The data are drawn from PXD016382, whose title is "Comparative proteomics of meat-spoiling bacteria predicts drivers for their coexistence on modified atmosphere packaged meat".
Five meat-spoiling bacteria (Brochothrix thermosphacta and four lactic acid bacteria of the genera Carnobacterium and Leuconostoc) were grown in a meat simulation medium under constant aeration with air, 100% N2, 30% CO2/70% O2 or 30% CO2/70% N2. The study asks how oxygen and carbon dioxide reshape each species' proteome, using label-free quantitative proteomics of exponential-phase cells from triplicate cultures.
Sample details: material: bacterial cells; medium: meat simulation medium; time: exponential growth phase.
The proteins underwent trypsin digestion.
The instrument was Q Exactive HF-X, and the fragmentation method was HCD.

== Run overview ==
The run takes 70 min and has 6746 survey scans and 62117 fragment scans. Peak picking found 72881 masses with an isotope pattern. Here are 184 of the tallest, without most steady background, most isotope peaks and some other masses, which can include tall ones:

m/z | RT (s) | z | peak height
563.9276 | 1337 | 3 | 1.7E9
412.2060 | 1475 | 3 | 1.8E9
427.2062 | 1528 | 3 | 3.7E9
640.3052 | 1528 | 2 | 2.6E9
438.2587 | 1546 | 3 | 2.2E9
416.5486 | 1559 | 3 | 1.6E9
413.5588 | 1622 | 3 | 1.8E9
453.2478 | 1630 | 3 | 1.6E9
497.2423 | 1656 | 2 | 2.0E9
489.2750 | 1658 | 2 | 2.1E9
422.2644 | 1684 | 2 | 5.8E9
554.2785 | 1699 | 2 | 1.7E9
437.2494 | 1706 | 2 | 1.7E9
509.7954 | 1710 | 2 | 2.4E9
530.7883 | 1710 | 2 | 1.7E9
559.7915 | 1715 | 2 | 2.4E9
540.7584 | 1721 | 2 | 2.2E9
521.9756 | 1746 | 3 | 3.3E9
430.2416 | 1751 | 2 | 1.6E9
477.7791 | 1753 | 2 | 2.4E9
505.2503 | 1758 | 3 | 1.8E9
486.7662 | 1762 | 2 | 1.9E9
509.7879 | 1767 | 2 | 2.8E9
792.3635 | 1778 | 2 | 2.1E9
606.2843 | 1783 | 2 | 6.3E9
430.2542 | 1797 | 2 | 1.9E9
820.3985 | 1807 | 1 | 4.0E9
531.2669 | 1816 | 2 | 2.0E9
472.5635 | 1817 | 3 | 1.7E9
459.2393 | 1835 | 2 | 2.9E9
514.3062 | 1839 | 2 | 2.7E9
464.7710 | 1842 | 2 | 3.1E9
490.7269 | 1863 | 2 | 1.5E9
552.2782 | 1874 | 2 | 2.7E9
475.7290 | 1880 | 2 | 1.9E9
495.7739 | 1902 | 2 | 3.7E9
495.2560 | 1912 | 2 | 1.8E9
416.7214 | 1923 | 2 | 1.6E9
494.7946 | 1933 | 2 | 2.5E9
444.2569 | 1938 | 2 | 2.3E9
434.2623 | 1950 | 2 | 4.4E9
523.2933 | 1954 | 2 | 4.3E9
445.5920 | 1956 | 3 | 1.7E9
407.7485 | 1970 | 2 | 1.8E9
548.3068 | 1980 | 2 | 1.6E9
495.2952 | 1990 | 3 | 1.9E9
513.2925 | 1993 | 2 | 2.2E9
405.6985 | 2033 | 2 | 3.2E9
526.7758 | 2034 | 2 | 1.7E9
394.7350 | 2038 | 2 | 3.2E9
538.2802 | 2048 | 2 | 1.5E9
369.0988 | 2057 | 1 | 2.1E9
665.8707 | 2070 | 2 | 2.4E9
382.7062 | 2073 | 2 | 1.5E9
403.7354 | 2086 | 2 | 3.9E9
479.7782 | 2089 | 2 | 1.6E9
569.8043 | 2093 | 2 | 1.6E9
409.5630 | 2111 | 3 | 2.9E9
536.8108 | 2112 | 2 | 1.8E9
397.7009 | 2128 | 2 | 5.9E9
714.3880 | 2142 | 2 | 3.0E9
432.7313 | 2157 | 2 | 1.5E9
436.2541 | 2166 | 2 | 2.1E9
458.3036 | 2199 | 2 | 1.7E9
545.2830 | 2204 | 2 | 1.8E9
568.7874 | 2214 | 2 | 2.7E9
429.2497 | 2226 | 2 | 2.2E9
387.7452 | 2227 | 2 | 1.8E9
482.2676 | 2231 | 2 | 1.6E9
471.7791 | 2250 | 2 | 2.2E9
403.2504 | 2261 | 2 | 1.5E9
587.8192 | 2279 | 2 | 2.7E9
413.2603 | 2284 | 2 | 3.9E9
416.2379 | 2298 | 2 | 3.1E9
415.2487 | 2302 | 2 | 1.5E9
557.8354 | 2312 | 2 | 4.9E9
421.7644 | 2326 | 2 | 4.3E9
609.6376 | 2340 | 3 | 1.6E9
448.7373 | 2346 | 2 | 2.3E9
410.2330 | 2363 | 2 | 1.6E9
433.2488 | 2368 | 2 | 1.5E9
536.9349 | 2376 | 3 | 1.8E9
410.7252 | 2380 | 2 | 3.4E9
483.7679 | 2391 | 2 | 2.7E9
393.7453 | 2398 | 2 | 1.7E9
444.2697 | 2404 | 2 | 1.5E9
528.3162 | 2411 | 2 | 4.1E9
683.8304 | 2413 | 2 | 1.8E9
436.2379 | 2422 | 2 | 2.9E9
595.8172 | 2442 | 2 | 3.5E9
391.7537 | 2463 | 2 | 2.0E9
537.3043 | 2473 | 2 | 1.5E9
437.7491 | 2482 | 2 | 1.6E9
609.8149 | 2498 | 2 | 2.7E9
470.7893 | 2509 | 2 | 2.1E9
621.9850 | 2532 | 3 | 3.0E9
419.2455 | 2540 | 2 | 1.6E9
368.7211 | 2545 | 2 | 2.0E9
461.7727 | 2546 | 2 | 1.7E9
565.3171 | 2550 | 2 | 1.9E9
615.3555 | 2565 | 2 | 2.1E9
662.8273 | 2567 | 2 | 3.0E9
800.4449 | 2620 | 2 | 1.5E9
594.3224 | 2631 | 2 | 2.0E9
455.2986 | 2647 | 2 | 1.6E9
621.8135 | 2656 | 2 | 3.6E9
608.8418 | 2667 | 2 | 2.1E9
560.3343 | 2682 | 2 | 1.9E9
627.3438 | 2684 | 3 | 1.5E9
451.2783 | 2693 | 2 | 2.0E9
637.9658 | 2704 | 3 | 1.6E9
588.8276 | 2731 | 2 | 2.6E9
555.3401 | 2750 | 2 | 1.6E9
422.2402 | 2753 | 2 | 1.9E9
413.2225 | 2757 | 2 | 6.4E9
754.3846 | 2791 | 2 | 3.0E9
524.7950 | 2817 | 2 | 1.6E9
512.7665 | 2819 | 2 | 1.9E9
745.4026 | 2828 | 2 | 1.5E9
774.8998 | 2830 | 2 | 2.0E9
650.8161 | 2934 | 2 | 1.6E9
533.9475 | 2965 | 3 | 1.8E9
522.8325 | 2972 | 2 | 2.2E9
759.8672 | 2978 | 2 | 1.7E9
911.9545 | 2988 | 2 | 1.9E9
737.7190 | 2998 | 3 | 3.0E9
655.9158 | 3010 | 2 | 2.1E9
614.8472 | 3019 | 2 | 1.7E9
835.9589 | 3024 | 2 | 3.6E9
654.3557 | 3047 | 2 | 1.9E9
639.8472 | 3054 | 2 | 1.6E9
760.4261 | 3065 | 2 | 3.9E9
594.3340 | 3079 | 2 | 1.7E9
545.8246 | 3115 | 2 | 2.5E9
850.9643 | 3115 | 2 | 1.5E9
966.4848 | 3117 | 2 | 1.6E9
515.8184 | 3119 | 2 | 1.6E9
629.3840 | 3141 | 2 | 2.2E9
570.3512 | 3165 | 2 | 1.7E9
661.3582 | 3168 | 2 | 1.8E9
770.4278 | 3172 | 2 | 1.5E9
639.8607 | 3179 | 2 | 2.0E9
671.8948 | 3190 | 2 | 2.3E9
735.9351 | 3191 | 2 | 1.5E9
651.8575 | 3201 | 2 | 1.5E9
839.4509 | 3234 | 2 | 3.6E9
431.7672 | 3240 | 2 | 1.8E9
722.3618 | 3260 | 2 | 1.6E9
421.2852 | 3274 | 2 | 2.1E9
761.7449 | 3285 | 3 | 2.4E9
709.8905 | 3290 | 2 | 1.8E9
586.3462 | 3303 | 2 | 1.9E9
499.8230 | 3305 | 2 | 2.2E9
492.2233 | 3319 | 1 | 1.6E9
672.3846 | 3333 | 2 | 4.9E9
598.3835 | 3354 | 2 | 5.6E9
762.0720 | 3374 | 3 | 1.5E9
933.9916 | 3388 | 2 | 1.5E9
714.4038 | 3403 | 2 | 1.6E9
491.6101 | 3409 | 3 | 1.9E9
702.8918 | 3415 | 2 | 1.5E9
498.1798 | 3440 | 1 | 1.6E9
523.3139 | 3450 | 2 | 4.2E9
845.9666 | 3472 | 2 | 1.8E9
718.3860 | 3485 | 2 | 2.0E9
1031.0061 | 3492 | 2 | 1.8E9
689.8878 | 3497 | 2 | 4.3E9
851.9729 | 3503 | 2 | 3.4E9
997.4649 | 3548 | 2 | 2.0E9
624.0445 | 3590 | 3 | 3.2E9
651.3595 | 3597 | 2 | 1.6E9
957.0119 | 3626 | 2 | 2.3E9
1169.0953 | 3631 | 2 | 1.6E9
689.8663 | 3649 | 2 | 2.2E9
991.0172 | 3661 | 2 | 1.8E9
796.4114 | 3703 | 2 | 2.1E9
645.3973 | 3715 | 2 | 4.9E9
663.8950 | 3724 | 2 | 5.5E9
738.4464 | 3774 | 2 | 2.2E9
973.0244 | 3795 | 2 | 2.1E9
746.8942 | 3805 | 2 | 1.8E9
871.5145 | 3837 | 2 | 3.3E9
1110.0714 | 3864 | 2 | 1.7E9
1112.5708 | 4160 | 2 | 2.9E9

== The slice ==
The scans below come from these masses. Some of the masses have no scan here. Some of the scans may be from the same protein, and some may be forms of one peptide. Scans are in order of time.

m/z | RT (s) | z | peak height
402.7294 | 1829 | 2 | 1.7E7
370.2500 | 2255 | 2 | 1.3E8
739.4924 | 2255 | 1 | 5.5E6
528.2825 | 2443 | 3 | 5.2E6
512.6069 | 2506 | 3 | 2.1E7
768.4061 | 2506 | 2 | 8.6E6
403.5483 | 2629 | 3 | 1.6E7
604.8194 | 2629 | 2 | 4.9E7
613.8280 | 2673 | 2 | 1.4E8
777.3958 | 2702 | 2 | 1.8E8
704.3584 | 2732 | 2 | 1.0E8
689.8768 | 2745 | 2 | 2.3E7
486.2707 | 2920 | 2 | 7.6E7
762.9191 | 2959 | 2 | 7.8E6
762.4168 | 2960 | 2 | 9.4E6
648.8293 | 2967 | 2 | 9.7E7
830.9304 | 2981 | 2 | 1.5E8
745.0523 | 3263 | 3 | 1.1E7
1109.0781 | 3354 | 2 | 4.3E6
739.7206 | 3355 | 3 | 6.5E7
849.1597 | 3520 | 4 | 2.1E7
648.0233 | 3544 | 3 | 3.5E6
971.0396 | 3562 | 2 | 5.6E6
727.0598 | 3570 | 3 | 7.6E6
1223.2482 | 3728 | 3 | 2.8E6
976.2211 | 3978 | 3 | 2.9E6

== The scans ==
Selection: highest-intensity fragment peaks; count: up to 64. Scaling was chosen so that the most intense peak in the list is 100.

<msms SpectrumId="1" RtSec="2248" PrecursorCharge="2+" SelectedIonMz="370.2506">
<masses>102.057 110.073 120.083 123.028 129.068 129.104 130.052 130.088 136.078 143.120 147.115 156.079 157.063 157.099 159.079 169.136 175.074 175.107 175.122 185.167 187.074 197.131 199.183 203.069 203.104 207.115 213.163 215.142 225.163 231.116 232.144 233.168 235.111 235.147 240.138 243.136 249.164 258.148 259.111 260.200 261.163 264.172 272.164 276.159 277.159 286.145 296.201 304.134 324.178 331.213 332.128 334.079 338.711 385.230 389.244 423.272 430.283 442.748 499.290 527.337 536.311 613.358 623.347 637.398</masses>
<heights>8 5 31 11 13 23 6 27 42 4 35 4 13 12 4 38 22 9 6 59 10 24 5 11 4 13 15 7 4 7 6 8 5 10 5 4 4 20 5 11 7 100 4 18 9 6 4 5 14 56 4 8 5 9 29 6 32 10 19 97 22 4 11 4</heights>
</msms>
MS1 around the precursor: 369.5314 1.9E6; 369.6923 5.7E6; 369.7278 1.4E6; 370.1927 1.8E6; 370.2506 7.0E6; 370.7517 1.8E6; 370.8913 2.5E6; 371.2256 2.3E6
Candidates: {"LVPVVGR": "95%"}
Protein: Alanine--tRNA ligase (alaS, A0A7Z8CXM3)
Explained peaks:
264.172: y5^2+
527.337: y5
185.167: a2
331.213: y3
430.283: y4
213.163: b2
232.144: y2
175.122: y1
296.201: VPV internal

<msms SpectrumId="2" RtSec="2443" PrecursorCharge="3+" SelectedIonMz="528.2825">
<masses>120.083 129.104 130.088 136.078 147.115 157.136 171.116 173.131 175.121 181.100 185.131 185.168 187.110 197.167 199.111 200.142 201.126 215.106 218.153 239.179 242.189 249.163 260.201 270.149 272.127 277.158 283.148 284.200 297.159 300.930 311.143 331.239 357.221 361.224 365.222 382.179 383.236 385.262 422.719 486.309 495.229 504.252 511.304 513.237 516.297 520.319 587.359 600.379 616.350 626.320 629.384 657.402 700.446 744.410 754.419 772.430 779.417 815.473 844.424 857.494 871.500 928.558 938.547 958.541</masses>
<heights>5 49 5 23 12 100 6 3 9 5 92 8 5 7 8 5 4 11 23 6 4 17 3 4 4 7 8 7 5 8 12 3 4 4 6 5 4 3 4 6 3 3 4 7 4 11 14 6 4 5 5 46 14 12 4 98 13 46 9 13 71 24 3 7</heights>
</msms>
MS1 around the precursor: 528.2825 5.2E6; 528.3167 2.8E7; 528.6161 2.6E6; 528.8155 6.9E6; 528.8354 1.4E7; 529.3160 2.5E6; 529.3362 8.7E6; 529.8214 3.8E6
Candidates: {"LYVTVYPEDKEAR": "90%"}
Protein: Alanine--tRNA ligase (alaS, A0A7Z8CXM3)
Explained peaks:
136.078: immonium Y
249.163: a2
844.424: y7
175.121: y1
277.158: b2
422.719: y7^2+
504.252: y8^2+
Probable co-eluting peptide: KIDLTTPIR, charge 2, m/z 528.84; its peaks: b2 242.189, y3 385.262, y4 486.309, y5 587.359, y6 700.446, y7 815.473, y8 928.558

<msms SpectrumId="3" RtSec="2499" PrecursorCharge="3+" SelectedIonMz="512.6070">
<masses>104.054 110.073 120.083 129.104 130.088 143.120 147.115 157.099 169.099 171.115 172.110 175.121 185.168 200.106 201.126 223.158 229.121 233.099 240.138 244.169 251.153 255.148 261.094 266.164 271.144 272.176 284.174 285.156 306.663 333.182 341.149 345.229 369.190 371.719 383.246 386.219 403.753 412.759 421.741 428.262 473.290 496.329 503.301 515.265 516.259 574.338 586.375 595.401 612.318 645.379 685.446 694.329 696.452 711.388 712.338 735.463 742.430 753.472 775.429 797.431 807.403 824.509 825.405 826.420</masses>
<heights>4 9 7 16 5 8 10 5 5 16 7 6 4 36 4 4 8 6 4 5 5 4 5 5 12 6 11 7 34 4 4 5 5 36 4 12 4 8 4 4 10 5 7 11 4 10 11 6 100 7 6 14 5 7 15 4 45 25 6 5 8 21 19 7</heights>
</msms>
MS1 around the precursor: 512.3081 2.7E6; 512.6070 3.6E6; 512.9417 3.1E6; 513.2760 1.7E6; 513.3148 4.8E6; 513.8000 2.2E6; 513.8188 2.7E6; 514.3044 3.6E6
Candidates: {"KYFDGTIVPENPR": "99%"}
Protein: Alanine--tRNA ligase (alaS, A0A7Z8CXM3)
Explained peaks:
612.318: y5
306.663: y5^2+
712.338: b6
694.329: b6-H2O
386.219: y3
515.265: y4
120.083: immonium F
711.388: y6
175.121: y1
272.176: y2
369.190: y3-NH3
341.149: PEN internal
255.148: y2-NH3

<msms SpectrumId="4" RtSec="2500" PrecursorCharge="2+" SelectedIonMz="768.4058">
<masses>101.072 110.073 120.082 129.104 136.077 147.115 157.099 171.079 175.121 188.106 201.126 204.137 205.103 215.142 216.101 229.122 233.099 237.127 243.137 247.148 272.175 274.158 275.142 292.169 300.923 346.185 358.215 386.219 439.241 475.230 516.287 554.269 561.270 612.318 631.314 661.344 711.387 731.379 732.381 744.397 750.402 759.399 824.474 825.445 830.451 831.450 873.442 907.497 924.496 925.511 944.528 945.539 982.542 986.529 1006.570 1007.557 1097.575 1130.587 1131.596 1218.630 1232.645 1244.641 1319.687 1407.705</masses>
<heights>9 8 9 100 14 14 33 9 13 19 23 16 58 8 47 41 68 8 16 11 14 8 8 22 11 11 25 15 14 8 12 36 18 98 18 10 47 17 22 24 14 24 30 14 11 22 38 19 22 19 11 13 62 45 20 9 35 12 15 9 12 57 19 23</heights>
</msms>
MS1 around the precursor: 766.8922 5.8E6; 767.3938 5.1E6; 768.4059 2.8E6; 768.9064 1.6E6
The same neutral mass as scan 3, at another charge and at about the same time. Recurring here: that scan's y1, y2, y3, y5 and y6.
Candidates: {"KYFDGTIVPENPR": "99%"}
Protein: Alanine--tRNA ligase (alaS, A0A7Z8CXM3)
Explained peaks:
612.318: y5
982.542: y9
1244.641: y11
711.387: y6
554.269: b4
1097.575: y10
824.474: y7
759.399: prec-H2O^2+
1407.705: y12
924.496: b8
292.169: b2
386.219: y3
439.241: b3
136.077: immonium Y
272.175: y2
175.121: y1
120.082: immonium F
274.158: b2-H2O
275.142: b2-NH3
Probable co-eluting peptide: NTSTGEIVAVGEEAR, charge 2, m/z 766.89; its peaks: b2 216.101, y5 561.270, y7 731.379, y8 830.451, b9 873.442

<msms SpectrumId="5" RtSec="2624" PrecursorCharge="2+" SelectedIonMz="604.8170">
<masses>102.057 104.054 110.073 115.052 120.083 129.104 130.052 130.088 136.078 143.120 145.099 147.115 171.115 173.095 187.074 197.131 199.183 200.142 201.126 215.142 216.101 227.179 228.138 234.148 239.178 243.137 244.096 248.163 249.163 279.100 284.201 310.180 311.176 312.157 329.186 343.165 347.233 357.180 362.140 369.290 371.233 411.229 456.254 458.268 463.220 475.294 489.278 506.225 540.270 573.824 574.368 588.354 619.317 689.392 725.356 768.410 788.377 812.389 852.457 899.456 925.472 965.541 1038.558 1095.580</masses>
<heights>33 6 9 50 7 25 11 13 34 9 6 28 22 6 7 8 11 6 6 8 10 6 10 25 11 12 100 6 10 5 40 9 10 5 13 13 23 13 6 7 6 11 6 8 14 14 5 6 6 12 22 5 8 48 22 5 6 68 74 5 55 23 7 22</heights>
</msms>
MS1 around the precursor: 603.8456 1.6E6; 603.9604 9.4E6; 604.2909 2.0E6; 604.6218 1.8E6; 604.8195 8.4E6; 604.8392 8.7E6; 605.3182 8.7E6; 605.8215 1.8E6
Candidates: {"LGIHEAFMYK": "95%"}
Protein: Alanine--tRNA ligase (alaS, A0A7Z8CXM3)
Explained peaks:
284.201: b3
136.078: immonium Y
102.057: immonium E
147.115: y1
129.104: y1-H2O
171.115: b2
463.220: y7^2+
130.088: y1-NH3
311.176: b6^2+
110.073: immonium H
310.180: y2
143.120: a2
120.083: immonium F
104.054: immonium M
788.377: y6
899.456: b8
768.410: b7
Probable co-eluting peptide: GGELYDVQLSK, charge 2, m/z 604.81; its peaks: b2 115.052, y2 234.148, b3 244.096, y3 347.233, b4 357.180, y4 475.294, y6 689.392, y7 852.457, y8 965.541

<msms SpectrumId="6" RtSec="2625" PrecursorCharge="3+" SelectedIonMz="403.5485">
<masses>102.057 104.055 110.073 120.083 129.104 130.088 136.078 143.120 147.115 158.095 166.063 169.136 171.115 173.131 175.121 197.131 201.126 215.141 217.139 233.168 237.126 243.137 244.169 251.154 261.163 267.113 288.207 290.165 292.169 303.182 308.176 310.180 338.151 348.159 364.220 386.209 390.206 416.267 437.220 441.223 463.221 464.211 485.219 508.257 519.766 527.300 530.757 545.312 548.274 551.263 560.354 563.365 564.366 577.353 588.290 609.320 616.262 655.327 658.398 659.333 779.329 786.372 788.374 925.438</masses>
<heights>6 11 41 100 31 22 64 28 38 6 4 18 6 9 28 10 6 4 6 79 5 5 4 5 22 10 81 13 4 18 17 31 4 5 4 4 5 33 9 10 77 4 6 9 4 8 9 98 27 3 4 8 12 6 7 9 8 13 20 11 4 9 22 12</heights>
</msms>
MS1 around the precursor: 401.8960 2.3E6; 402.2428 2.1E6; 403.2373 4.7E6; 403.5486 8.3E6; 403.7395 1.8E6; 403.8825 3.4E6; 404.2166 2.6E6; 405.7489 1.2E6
Same neutral mass as scan 5, in a different charge state and at about the same time. Recurring here: scan 5's b2, y1, y2, y6 and y7^2+.
Candidates: {"LGIHEAFMYK": "99%"}
Protein: Alanine--tRNA ligase (alaS, A0A7Z8CXM3)
Explained peaks:
120.083: immonium F
463.221: y7^2+
136.078: immonium Y
110.073: immonium H
147.115: y1
129.104: y1-H2O
310.180: y2
143.120: a2
548.274: y9^2+
788.374: y6
130.088: y1-NH3
308.176: GIH internal
925.438: y7
104.055: immonium M
659.333: y5
441.223: y3
267.113: HE internal
437.220: GIHE internal
588.290: y4
485.219: HEAF internal
102.057: immonium E
171.115: b2
348.159: EAF internal
251.154: IH internal
519.766: y8^2+
292.169: y2-H2O
338.151: HEA internal
Probable co-eluting peptide: FLEIGAR, charge 2, m/z 403.24; its peaks: y1 175.121, b2 261.163, y3 303.182, b3 390.206, y4 416.267, y5 545.312, y6 658.398

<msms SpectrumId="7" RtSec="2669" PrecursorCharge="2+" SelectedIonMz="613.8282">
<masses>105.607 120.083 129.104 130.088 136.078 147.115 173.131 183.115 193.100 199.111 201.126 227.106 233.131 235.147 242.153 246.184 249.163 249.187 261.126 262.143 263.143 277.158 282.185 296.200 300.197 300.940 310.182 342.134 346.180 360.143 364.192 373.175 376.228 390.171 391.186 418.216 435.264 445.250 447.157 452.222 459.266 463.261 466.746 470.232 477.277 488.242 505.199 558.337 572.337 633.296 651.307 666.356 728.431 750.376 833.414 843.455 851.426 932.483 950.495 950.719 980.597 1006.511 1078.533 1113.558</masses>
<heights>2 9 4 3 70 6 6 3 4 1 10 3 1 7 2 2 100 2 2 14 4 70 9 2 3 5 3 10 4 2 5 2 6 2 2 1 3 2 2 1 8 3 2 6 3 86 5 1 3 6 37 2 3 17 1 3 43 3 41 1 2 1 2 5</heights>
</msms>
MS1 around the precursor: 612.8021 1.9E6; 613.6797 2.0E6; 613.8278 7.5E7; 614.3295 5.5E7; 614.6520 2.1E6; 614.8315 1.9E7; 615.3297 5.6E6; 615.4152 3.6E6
Candidates: {"LYVTVYPEDK": "99%"}
Protein: Alanine--tRNA ligase (alaS, A0A7Z8CXM3)
Explained peaks:
249.163: a2
488.242: y4
136.078: immonium Y
277.158: b2
851.426: y7
950.495: y8
651.307: y5
750.376: y6
262.143: y2
201.126: VT internal
342.134: PED internal
282.185: VTV-H2O internal
459.266: b4-H2O
235.147: YV-CO internal
470.232: y4-H2O
173.131: VT-CO internal
376.228: b3
147.115: y1
633.296: y5-H2O
505.199: YPED internal
1113.558: y9
364.192: YVT internal
263.143: YV internal
346.180: YVT-H2O internal
129.104: y1-H2O
477.277: b4
130.088: y1-NH3
183.115: VT-H2O internal
932.483: y8-H2O
300.197: VTV internal
227.106: PE internal
463.261: YVTV internal
390.171: YPE internal
391.186: y3
373.175: y3-H2O
261.126: YP internal
466.746: y8-H2O^2+
233.131: YP-CO internal
558.337: b5-H2O
833.414: y7-H2O
199.111: PE-CO internal

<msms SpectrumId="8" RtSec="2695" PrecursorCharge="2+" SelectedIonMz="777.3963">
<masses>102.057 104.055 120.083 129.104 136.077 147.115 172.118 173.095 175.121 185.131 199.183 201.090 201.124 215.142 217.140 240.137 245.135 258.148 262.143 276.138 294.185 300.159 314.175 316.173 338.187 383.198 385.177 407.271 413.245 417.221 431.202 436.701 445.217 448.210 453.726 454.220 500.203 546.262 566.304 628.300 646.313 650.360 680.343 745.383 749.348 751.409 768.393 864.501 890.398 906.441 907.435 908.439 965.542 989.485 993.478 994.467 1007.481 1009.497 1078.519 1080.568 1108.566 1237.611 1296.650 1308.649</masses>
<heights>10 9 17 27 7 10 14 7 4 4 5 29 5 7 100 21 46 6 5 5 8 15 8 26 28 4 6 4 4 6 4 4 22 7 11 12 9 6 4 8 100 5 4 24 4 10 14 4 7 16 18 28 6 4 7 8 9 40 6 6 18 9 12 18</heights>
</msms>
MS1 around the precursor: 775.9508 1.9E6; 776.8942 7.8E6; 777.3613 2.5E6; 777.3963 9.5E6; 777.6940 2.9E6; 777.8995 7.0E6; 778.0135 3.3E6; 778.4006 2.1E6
Candidates: {"EKSEDTITGADIFK": "90%"}
Protein: Alanine--tRNA ligase (alaS, A0A7Z8CXM3)
Explained peaks:
129.104: y1-H2O
240.137: b2-H2O
120.083: immonium F
768.393: prec-H2O^2+
1296.650: y12
751.409: y7
102.057: a1
147.115: y1
294.185: y2
1080.568: y10
965.542: y9
258.148: b2
650.360: y6
407.271: y3
864.501: y8
Probable co-eluting peptide: MIAEVTYVPTGEDK, charge 2, m/z 776.88; its peaks: b2 245.135, y2 262.143, b3 316.173, b4 445.217, y4 448.210, y6 646.313, y7 745.383, y9 1009.497, y10 1108.566, y11 1237.611, y12 1308.649

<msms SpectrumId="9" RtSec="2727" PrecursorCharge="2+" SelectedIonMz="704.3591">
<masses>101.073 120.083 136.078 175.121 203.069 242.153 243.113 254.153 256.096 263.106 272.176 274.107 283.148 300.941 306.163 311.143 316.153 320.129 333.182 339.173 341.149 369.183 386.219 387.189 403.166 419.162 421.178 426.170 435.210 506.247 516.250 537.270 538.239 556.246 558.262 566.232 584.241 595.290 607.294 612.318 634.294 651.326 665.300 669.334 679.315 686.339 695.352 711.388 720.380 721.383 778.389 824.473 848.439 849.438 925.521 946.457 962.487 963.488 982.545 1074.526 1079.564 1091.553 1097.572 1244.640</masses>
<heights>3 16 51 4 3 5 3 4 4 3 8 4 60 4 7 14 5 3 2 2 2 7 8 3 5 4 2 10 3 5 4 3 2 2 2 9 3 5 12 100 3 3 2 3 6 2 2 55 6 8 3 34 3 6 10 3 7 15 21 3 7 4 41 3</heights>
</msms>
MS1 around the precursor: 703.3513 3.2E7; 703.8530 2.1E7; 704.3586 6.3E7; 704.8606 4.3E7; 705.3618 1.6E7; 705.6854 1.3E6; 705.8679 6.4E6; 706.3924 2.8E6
Relative to scan 4, the neutral mass is about 128.09 Da lighter. The peaks in common include scan 4's y2, y3, y5, y6, y7, y9, y10 and y11. Shifted by that mass: that scan's b3 to 311.143 (b2 here), b4 to 426.170 (b3 here).
Candidates: {"YFDGTIVPENPR": "99%"}
Protein: Alanine--tRNA ligase (alaS, A0A7Z8CXM3)
Explained peaks:
612.318: y5
283.148: a2
711.388: y6
136.078: immonium Y
1097.572: y10
824.473: y7
982.545: y9
120.083: immonium F
311.143: b2
925.521: y8
426.170: b3
566.232: b5-H2O
272.176: y2
386.219: y3
1079.564: y10-H2O
679.315: b6-H2O
595.290: y5-NH3
175.121: y1
274.107: DGT internal
256.096: DGT-H2O internal
387.189: DGTI internal
584.241: b5
263.106: FD internal
320.129: FDG internal
778.389: b7-H2O
1244.640: y11
556.246: a5
695.352: prec-H2O^2+
421.178: FDGT internal
341.149: PEN internal
Probable co-eluting peptide: SDLQNQITAEMR, charge 2, m/z 703.35; its peaks: b2 203.069, y2 306.163, b3 316.153, y3 435.210, y4 506.247, b5 558.262, y5 607.294, y6 720.380, y7 848.439, y8 962.487

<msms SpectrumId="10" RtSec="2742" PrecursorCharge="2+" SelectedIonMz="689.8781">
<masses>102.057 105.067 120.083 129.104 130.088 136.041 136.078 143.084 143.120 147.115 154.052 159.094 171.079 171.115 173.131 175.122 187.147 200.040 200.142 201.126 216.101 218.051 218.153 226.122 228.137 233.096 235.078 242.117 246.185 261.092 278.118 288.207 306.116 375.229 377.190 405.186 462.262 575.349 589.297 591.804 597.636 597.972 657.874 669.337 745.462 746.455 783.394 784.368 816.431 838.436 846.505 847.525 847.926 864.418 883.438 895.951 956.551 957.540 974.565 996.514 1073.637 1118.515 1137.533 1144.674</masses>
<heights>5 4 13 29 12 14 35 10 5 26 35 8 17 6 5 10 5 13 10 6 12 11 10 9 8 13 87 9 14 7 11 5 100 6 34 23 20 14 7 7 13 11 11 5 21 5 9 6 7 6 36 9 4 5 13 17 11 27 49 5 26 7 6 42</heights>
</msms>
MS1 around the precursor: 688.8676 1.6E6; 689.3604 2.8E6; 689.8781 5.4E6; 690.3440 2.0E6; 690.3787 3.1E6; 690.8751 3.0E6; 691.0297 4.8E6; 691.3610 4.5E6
Candidates: {"SM[Oxidation]AVQTGLLSEVK": "99%"}
Protein: Alanine--tRNA ligase (alaS, A0A7Z8CXM3)
Explained peaks:
306.116: b3
235.078: b2
974.565: y9
1144.674: y11
846.505: y8
377.190: a4
129.104: y1-H2O
957.540: y9-NH3
147.115: y1
1073.637: y10
405.186: b4
745.462: y7
462.262: y4
171.079: b2-CH4SO
575.349: y5
246.185: y2
130.088: y1-NH3
278.118: a3
956.551: y9-H2O
657.874: prec-CH4SO^2+
200.142: VQ-CO internal
242.117: b3-CH4SO
228.137: VQ internal
171.115: AV internal
201.126: LS internal
375.229: y3
102.057: immonium E
143.120: AV-CO internal
173.131: LS-CO internal

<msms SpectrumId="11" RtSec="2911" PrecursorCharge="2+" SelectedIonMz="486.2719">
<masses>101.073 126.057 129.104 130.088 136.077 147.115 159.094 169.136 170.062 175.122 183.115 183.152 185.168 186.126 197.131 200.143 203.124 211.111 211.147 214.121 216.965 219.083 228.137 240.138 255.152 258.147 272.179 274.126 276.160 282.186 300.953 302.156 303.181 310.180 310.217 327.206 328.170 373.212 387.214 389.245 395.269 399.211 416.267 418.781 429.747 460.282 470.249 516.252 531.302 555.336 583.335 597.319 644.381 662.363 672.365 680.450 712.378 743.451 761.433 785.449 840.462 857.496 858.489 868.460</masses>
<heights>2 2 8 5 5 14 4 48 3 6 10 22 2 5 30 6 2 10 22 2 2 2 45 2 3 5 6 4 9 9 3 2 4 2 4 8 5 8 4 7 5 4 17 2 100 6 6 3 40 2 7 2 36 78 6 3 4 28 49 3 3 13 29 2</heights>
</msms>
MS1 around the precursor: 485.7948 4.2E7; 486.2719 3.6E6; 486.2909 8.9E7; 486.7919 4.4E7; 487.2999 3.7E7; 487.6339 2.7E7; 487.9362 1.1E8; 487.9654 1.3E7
Candidates: {"WLALDPEK": "90%"}
Protein: Alanine--tRNA ligase (alaS, A0A7Z8CXM3)
Explained peaks:
147.115: y1
276.160: y2
373.212: y3
129.104: y1-H2O
272.179: a2
672.365: y6
258.147: y2-H2O
130.088: y1-NH3
328.170: y6-NH3^2+
159.094: immonium W
785.449: y7
Probable co-eluting peptide: LPVMAALEK, charge 2, m/z 486.29; its peaks: b2 211.147, b3 310.217, y3 389.245, y4 460.282, b6 583.335, y6 662.363, y7 761.433, y8 858.489

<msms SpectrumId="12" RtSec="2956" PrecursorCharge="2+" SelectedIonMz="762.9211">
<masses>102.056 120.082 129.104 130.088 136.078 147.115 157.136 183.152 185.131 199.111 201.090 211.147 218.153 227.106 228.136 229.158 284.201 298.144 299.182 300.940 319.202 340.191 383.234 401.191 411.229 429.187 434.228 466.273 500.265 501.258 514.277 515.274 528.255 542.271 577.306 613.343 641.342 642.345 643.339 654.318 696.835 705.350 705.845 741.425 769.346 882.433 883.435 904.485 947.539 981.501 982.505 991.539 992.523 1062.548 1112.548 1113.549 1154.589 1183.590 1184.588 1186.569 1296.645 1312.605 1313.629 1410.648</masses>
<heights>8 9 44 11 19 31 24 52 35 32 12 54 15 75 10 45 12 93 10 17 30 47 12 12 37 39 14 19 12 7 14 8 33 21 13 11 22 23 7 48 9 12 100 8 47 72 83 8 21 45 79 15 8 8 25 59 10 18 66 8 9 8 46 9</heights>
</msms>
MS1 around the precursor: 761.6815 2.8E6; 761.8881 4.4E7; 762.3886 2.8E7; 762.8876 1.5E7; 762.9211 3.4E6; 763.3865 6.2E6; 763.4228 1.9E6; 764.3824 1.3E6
Candidates: {"KYAVDPQLDISFK selected as M+1": "35%"}
Protein: Alanine--tRNA ligase (alaS, A0A7Z8CXM3), if the peptide is right
Explained peaks:
147.115: y1
136.078: immonium Y
577.306: b5
130.088: y1-NH3
120.082: immonium F
1062.548: y9

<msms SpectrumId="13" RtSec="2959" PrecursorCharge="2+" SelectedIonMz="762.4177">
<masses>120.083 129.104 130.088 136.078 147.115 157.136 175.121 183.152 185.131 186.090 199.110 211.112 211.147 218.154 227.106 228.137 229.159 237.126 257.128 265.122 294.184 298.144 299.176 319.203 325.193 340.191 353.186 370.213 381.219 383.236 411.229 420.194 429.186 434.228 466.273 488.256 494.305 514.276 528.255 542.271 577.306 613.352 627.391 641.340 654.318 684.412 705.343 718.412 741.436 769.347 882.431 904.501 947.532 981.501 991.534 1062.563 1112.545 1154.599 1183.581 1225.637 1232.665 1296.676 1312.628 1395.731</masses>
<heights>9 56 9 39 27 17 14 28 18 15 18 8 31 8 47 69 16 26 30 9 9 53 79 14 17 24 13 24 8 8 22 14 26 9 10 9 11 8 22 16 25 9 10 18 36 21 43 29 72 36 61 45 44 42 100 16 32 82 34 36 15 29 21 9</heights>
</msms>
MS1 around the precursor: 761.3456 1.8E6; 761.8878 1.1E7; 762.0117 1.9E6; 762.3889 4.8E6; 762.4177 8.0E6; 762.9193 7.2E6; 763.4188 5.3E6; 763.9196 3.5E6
Candidates: {"KYAVDPQLDISFK": "90%"}
Protein: Alanine--tRNA ligase (alaS, A0A7Z8CXM3)
Explained peaks:
129.104: y1-H2O
947.532: y8
136.078: immonium Y
147.115: y1
577.306: b5
1062.563: y9
1232.665: y11
494.305: y4
1395.731: y12
130.088: y1-NH3
120.083: immonium F
294.184: y2
381.219: y3
Probable co-eluting peptide: LPEAMVIDGYDTAK, charge 2, m/z 761.89; its peaks: b2 211.147, y2 218.154, y3 319.203, b3 340.191, b4 411.229, y4 434.228, b5 542.271, b6 641.340, y6 654.318, y7 769.347, y8 882.431, y9 981.501, y10 1112.545, y11 1183.581, y12 1312.628

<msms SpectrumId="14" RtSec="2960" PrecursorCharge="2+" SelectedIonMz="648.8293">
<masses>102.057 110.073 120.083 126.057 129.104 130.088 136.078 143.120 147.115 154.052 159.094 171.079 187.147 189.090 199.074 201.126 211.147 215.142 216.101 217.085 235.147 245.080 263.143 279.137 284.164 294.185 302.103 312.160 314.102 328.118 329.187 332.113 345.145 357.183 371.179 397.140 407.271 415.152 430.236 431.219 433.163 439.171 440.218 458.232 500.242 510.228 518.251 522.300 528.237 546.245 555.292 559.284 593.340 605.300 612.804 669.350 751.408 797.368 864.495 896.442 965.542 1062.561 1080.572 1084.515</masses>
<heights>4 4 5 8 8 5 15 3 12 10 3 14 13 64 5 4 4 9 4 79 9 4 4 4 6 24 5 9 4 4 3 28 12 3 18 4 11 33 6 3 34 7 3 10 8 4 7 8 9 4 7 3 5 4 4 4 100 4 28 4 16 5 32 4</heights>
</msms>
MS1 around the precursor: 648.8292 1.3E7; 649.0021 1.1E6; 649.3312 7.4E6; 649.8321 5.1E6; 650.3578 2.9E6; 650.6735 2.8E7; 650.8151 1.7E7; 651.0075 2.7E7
Against scan 8, this peptide measures about 257.13 Da lighter. Recurring here: that scan's y1, y2, y3, y7, y8, y9 and y10.
Candidates: {"SEDTITGADIFK": "99%"}
Protein: Alanine--tRNA ligase (alaS, A0A7Z8CXM3)
Explained peaks:
751.408: y7
217.085: b2
189.090: a2
433.163: b4
415.152: b4-H2O
1080.572: y10
332.113: b3
864.495: y8
294.185: y2
965.542: y9
187.147: TI-CO internal
345.145: TGAD internal
147.115: y1
407.271: y3
528.237: b5-H2O
215.142: TI internal
522.300: y4
129.104: y1-H2O
518.251: a5
120.083: immonium F
130.088: y1-NH3
199.074: b2-H2O
593.340: y5
1062.561: y10-H2O
314.102: b3-H2O
102.057: immonium E
546.245: b5
245.080: ED internal
431.219: DTIT internal
357.183: GADI internal

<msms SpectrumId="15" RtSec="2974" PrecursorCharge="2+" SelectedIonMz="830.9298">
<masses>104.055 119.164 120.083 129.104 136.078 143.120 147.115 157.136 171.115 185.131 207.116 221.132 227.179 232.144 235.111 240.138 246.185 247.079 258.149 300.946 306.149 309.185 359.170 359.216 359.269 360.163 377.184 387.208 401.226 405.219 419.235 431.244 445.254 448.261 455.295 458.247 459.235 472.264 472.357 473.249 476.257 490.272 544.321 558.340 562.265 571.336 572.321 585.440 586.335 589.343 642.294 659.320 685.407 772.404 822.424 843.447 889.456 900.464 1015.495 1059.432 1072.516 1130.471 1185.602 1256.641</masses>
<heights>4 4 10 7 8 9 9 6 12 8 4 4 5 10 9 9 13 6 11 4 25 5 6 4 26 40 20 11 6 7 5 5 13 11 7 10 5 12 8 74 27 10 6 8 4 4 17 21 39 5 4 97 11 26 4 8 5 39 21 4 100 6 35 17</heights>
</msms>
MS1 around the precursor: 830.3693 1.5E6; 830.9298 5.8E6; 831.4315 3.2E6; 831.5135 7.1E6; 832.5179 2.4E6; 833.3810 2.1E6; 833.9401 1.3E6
Candidates: {"AVSFAIGDGALPSNEGR": "99%"}
Protein: Alanine--tRNA ligase (alaS, A0A7Z8CXM3)
Explained peaks:
1072.516: y11
659.320: y6
900.464: y9
1185.602: y12
476.257: b5
772.404: y7
306.149: SFA internal
1015.495: y10
1256.641: y13
171.115: b2
448.261: a5
387.208: b4-H2O
258.149: b3
120.083: immonium F
232.144: y2
458.247: b5-H2O
235.111: SF internal
240.138: b3-H2O
143.120: a2
185.131: AI internal
843.447: y8
405.219: b4
157.136: AI-CO internal
589.343: b6
889.456: b10
419.235: SFAI internal
207.116: SF-CO internal
562.265: y5
571.336: b6-H2O
642.294: y6-NH3
822.424: prec-NH3^2+

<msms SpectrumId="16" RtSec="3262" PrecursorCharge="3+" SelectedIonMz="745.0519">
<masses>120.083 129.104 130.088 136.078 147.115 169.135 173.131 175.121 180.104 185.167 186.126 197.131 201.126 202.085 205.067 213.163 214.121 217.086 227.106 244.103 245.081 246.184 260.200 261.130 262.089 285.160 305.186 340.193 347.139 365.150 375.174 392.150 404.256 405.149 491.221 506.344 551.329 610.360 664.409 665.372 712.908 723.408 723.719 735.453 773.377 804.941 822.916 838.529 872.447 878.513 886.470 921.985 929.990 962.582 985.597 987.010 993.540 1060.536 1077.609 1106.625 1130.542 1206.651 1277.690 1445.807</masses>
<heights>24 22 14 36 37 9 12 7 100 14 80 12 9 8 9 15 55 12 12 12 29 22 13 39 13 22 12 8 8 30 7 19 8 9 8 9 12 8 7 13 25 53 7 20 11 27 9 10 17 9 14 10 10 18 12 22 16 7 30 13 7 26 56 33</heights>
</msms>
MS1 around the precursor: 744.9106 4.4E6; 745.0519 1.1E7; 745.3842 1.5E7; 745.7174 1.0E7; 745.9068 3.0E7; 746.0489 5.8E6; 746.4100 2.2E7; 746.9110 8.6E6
Candidates: {"IM[Oxidation]NSYYPEILDKEDFIVK": "99%"}
Protein: Alanine--tRNA ligase (alaS, A0A7Z8CXM3)
Explained peaks:
723.408: y12^2+
261.130: b2
147.115: y1
136.078: immonium Y
1445.807: y12
365.150: NSY internal
804.941: y13^2+
120.083: immonium F
129.104: y1-H2O
246.184: y2
987.010: y16^2+
392.150: EDF internal
993.540: y8
130.088: y1-NH3
886.470: y14^2+
1106.625: y9
197.131: b2-CH4SO
929.990: y15^2+
878.513: y7
506.344: y4
610.360: y10^2+
347.139: NSY-H2O internal
340.193: PEI internal
723.719: prec-CH4SO^3+
375.174: b3
1060.536: y17^2+
Probable co-eluting peptide: NVAEDGGIALFVGTK, charge 2, m/z 745.91; its peaks: b2 214.121, b3 285.160, y3 305.186, y4 404.256, y5 551.329, y6 664.409, y7 735.453, y10 962.582, y11 1077.609, y12 1206.651, y13 1277.690

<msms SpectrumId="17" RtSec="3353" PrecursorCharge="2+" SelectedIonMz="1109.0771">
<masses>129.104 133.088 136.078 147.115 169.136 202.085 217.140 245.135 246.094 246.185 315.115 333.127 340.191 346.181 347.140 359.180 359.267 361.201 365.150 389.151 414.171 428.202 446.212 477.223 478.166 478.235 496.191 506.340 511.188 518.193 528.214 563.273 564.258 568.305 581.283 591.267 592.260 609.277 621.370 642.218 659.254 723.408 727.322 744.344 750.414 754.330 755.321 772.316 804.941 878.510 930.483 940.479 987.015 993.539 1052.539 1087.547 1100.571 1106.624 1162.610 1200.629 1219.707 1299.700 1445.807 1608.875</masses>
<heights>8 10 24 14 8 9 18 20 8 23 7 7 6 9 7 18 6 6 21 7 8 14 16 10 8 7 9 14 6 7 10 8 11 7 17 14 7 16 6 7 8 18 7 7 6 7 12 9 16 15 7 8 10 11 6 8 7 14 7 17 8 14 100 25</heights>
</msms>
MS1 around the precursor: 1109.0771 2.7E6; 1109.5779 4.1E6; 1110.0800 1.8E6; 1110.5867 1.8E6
Relative to scan 16, the neutral mass is about 15.99 Da lighter. Shared peaks include that scan's y4, y7, y8, y9, y12, y12^2+, y13^2+ and y16^2+. Shifted by that mass, divided by the ion's charge: scan 16's b2 to 245.135, b3 to 359.180, y17^2+ to 1052.539.
Candidates: {"IMNSYYPEILDKEDFIVK": "99%"}
Protein: Alanine--tRNA ligase (alaS, A0A7Z8CXM3)
Explained peaks:
1445.807: y12
1608.875: y13
136.078: immonium Y
246.185: y2
365.150: NSY internal
245.135: b2
359.180: b3
723.408: y12^2+
217.140: a2
581.283: a5
804.941: y13^2+
446.212: b4
609.277: b5
878.510: y7
428.202: b4-H2O
147.115: y1
1106.624: y9
591.267: b5-H2O
506.340: y4
755.321: b6-NH3
993.539: y8
528.214: NSYY internal
987.015: y16^2+
202.085: NS internal
496.191: MNSY internal
414.171: SYY internal
246.094: MN internal
129.104: y1-H2O
1219.707: y10
333.127: MNS internal
347.140: NSY-H2O internal
754.330: b6-H2O
568.305: PEILD internal
315.115: MNS-H2O internal
1100.571: prec-NH3^2+
1052.539: y17^2+
621.370: y5
340.191: PEI internal
359.267: y3
750.414: y6

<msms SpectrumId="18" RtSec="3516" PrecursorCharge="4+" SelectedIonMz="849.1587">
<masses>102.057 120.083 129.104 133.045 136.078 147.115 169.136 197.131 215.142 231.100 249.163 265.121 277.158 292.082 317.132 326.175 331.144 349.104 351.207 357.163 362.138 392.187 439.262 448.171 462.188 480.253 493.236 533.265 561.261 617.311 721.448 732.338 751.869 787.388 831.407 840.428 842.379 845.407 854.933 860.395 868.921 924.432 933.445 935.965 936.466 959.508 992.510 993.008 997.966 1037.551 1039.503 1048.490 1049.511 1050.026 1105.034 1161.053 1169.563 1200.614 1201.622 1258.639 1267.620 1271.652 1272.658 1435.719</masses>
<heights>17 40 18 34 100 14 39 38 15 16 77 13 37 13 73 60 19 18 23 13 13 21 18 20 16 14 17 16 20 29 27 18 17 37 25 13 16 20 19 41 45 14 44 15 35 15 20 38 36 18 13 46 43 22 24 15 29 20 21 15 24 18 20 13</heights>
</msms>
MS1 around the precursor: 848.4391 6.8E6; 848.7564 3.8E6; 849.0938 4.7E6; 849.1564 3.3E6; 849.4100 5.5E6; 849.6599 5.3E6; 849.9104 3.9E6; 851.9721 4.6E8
Candidates: {"LYDTYGFPVELTEEYAEDEGLKVDHEGFK": "99%"}
Protein: Alanine--tRNA ligase (alaS, A0A7Z8CXM3)
Explained peaks:
136.078: immonium Y
249.163: a2
326.175: PVE internal
1048.490: y18^2+
868.921: y15^2+
933.445: y16^2+
860.395: b7
120.083: immonium F
169.136: PV-CO internal
197.131: PV internal
787.388: y14^2+
277.158: b2
997.966: y17^2+
1169.563: y20^2+
617.311: y5
831.407: y7
1267.620: y22^2+
1105.034: y19^2+
351.207: y3
392.187: b3
845.407: y22^3+
439.262: PVEL internal
129.104: y1-H2O
732.338: y6
751.869: y13^2+
493.236: b4
102.057: immonium E
231.100: TE internal
842.379: b7-H2O
959.508: y8
215.142: LT internal
480.253: y4
147.115: y1
924.432: y16-H2O^2+
265.121: TY internal

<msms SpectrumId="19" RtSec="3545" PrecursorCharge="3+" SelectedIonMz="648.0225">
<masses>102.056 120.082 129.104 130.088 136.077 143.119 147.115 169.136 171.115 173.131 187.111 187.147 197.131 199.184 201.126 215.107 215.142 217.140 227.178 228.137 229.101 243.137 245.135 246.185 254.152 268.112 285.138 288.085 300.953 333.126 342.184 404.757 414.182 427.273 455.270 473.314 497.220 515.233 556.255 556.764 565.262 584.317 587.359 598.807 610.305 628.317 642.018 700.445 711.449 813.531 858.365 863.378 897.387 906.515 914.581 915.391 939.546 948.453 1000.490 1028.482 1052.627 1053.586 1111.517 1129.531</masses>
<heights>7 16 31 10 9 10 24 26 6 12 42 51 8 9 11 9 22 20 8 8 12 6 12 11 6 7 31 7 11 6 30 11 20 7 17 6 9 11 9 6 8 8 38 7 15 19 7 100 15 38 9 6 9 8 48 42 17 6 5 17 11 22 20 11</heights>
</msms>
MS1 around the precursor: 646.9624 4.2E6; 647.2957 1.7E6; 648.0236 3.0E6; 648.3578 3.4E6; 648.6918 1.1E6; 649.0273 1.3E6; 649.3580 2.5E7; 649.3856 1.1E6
Candidates: {"FHETIN[Deamidated]DGLTILNNIVK": "90%", "FHETIN[Deamidated]DGLTILNNLVK": "5%"}
I/L variants: identical fragment masses.
Protein: Alanine--tRNA ligase (alaS, A0A7Z8CXM3)
Explained peaks (first sequence):
700.445: y6
187.147: TI-CO internal
914.581: y8
915.391: b8
587.359: y5
813.531: y7
129.104: y1-H2O
285.138: b2
342.184: LNN internal
147.115: y1
215.142: TI internal
414.182: b3
1111.517: b10-H2O
628.317: b5
1028.482: b9
455.270: ILNN internal
120.082: immonium F
610.305: b5-H2O
246.185: y2
515.233: b4
1129.531: b10
130.088: y1-NH3
143.119: GL-CO internal
199.184: IL-CO internal
897.387: b8-H2O
497.220: b4-H2O
197.131: TI-H2O internal
228.137: LN internal
227.178: IL internal
288.085: N[Deamidated]DG internal
642.018: prec-H2O^3+
102.056: immonium E
473.314: y4
171.115: GL internal
1000.490: a9

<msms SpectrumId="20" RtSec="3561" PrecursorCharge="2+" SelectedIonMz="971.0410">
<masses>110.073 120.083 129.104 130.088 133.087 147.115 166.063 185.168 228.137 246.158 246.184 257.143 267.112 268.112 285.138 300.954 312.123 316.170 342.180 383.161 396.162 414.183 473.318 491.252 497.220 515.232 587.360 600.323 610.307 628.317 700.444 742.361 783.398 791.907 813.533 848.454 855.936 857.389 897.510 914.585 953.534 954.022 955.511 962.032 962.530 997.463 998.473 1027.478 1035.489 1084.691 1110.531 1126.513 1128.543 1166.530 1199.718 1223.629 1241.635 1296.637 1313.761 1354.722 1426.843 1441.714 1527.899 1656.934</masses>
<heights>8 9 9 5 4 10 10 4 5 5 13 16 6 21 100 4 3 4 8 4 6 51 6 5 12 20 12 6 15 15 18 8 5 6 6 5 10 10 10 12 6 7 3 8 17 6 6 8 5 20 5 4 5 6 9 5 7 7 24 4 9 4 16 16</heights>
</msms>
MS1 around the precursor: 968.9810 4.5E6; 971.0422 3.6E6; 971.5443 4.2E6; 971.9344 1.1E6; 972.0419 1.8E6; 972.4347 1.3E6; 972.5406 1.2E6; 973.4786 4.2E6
Relative to scan 19, this peptide measures about 0.98 Da lighter. The peaks in common include that scan's b5, y1, y2, y4, y5, y6, y7 and y8. Shifted by that mass: that scan's b10 to 1128.543.
Candidates: {"FHETINDGLTILNNIVK": "65%", "FHETINDGLTILNNLVK": "30%"}
I/L variants: identical fragment masses.
Protein: Alanine--tRNA ligase (alaS, A0A7Z8CXM3)
Explained peaks (first sequence):
285.138: b2
414.183: b3
1313.761: y12
515.232: b4
1084.691: y10
700.444: y6
962.530: prec-NH3^2+
1656.934: y15
1527.899: y14
257.143: a2
610.307: b5-H2O
628.317: b5
246.184: y2
587.360: y5
914.585: y8
497.220: b4-H2O
897.510: y16^2+
857.389: b7
147.115: y1
1426.843: y13
120.083: immonium F
129.104: y1-H2O
1199.718: y11
962.032: prec-H2O^2+
110.073: immonium H
742.361: b6
342.180: LNN internal
1241.635: b11
473.318: y4
791.907: b14^2+
600.323: a5
813.533: y7
267.112: HE internal
130.088: y1-NH3
1223.629: b11-H2O
228.137: IN internal
1128.543: b10
783.398: b14-NH3^2+
1110.531: b10-H2O
848.454: b15^2+
1354.722: b12

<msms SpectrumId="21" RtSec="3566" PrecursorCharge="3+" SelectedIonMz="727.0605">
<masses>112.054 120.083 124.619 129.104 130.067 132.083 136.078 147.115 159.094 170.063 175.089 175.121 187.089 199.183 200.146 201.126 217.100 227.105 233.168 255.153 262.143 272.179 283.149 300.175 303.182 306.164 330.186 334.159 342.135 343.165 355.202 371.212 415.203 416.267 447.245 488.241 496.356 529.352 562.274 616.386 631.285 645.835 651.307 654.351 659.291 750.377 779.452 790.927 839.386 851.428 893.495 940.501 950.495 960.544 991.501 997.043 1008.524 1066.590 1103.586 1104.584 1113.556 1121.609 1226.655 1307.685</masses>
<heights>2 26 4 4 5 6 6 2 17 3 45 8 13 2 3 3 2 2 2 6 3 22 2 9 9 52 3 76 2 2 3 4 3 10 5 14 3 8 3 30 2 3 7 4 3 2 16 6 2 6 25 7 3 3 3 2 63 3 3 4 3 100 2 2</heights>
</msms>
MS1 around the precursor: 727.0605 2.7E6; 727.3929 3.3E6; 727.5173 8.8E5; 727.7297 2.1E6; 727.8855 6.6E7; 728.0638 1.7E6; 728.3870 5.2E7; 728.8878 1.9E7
Relative to scan 7, this peptide measures about 952.52 Da heavier. Recurring here: scan 7's y1, y2, y4, y5, y6, y7, y8 and y9.
Candidates: {"WLALDPEKLYVTVYPEDK": "99%"}
Protein: Alanine--tRNA ligase (alaS, A0A7Z8CXM3)
Explained peaks:
1008.524: b17-NH3^2+
272.179: a2
159.094: immonium W
488.241: y4
187.089: y3-H2O^2+
300.175: b2
940.501: y16^2+
651.307: y5
136.078: immonium Y
790.927: y13^2+
851.428: y7
371.212: b3
129.104: y1-H2O
950.495: y8
1113.556: y9
262.143: y2
355.202: PEK internal
1226.655: y10
342.135: DPE internal
750.377: y6
997.043: y17^2+
147.115: y1
Probable co-eluting peptide: FWLDNYSLLQR, charge 2, m/z 727.89; its peaks: y1 175.121, y2 303.182, b2 334.159, y3 416.267, b3 447.245, y4 529.352, b4 562.274, y5 616.386, y6 779.452, b6 839.386, y7 893.495, y9 1121.609, y10 1307.685

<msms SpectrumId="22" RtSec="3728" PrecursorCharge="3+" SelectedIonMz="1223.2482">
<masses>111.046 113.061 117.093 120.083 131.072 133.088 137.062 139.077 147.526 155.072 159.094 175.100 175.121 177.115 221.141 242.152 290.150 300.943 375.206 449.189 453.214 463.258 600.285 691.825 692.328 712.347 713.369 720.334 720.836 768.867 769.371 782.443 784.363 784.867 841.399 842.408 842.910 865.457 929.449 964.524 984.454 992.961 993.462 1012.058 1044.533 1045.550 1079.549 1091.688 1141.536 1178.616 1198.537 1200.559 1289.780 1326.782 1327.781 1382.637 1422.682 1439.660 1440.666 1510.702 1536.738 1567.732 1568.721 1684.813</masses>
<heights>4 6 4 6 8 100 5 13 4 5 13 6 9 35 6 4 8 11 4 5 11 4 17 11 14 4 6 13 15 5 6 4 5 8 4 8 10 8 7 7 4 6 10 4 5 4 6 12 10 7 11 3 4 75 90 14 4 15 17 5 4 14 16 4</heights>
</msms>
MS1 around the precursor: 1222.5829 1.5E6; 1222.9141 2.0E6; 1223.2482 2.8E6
Candidates: {"VGLTDEHIVDVEDNFWDIGAGPSGPDSEIFYDR selected as M+3": "98%"}
Protein: Alanine--tRNA ligase (alaS, A0A7Z8CXM3)
Explained peaks:
600.285: y4
1440.666: y13 M+1
1439.660: y13
720.836: y13^2+ M+1
1382.637: y12
1567.732: y15
692.328: y12^2+ M+1
720.334: y13^2+
159.094: immonium W
453.214: y3
691.825: y12^2+
1198.537: y10
1141.536: y9
993.462: b17^2+ M+1
175.121: y1
865.457: b8
842.408: y6
784.867: y15^2+ M+1
290.150: y2
929.449: y7
964.524: b9
1178.616: b11
713.369: y5
1079.549: b10
120.083: immonium F
992.961: b17^2+
769.371: b14^2+ M+1
768.867: b14^2+
449.189: FWD internal
784.363: y15^2+
1510.702: y14
984.454: b17-NH3^2+
1422.682: b13
1536.738: b14
242.152: IGA internal

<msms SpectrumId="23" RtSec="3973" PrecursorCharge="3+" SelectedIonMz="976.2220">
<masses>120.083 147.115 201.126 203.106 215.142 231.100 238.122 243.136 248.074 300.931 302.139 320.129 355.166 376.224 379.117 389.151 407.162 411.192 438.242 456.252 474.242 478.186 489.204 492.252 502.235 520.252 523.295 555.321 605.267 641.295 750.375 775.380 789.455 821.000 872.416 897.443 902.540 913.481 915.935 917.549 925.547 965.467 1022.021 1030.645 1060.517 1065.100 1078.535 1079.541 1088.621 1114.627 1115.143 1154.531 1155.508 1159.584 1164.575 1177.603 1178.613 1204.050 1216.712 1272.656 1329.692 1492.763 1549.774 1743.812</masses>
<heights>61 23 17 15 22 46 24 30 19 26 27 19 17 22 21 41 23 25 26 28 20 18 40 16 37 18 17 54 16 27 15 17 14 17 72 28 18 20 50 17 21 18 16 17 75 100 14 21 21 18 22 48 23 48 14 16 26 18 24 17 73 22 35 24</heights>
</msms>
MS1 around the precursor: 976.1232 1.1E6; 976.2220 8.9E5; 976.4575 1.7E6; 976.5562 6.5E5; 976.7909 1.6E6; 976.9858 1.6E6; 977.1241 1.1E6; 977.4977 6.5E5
Candidates: {"IEPSASLVPFEDPTLLWINSGVATLKK selected as M+1": "90%"}
Protein: Alanine--tRNA ligase (alaS, A0A7Z8CXM3)
Explained peaks:
1065.100: y19^2+
120.083: immonium F
243.136: b2
1216.712: y11
147.115: y1
215.142: a2
1114.627: y20^2+
917.549: y9
821.000: y15^2+
1030.645: y10

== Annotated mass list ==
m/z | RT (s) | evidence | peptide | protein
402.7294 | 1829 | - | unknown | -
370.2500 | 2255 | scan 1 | LVPVVGR | alaS
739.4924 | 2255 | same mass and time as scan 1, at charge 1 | LVPVVGR | alaS
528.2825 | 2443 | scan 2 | LYVTVYPEDKEAR | alaS
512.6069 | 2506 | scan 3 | KYFDGTIVPENPR | alaS
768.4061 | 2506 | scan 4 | KYFDGTIVPENPR | alaS
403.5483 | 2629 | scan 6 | LGIHEAFMYK | alaS
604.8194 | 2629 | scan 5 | LGIHEAFMYK | alaS
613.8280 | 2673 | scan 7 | LYVTVYPEDK | alaS
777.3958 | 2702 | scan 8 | EKSEDTITGADIFK | alaS
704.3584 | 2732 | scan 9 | YFDGTIVPENPR | alaS
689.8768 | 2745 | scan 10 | SM[Oxidation]AVQTGLLSEVK | alaS
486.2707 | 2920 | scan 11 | WLALDPEK | alaS
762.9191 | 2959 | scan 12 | KYAVDPQLDISFK selected as M+1 (only a guess) | alaS, if the peptide is right
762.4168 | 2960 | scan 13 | KYAVDPQLDISFK | alaS
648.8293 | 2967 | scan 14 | SEDTITGADIFK | alaS
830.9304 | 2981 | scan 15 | AVSFAIGDGALPSNEGR | alaS
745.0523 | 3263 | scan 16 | IM[Oxidation]NSYYPEILDKEDFIVK | alaS
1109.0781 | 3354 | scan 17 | IMNSYYPEILDKEDFIVK | alaS
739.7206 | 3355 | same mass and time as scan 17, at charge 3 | IMNSYYPEILDKEDFIVK | alaS
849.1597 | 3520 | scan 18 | LYDTYGFPVELTEEYAEDEGLKVDHEGFK | alaS
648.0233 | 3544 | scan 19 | FHETIN[Deamidated]DGLTILNNIVK | alaS
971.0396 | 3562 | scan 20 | FHETINDGLTILNNIVK (I or L uncertain) | alaS
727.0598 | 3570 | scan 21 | WLALDPEKLYVTVYPEDK | alaS
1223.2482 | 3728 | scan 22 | VGLTDEHIVDVEDNFWDIGAGPSGPDSEIFYDR selected as M+3 | alaS
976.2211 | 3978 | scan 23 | IEPSASLVPFEDPTLLWINSGVATLKK selected as M+1 | alaS

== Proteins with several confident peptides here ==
- Scans 1, 2, 3, 4, 5, 6, 7, 8, 9, 10, 11, 13, 14, 15, 16, 17, 18, 19, 20, 21, 22 and 23: 18 peptides of Alanine--tRNA ligase (alaS, A0A7Z8CXM3). These scans cover residues 24-62, 117-137, 144-176, 266-278, 286-302, 320-354, 363-379, 383-425 and 444-456 of its 882 residues. Scan 12 may belong here too.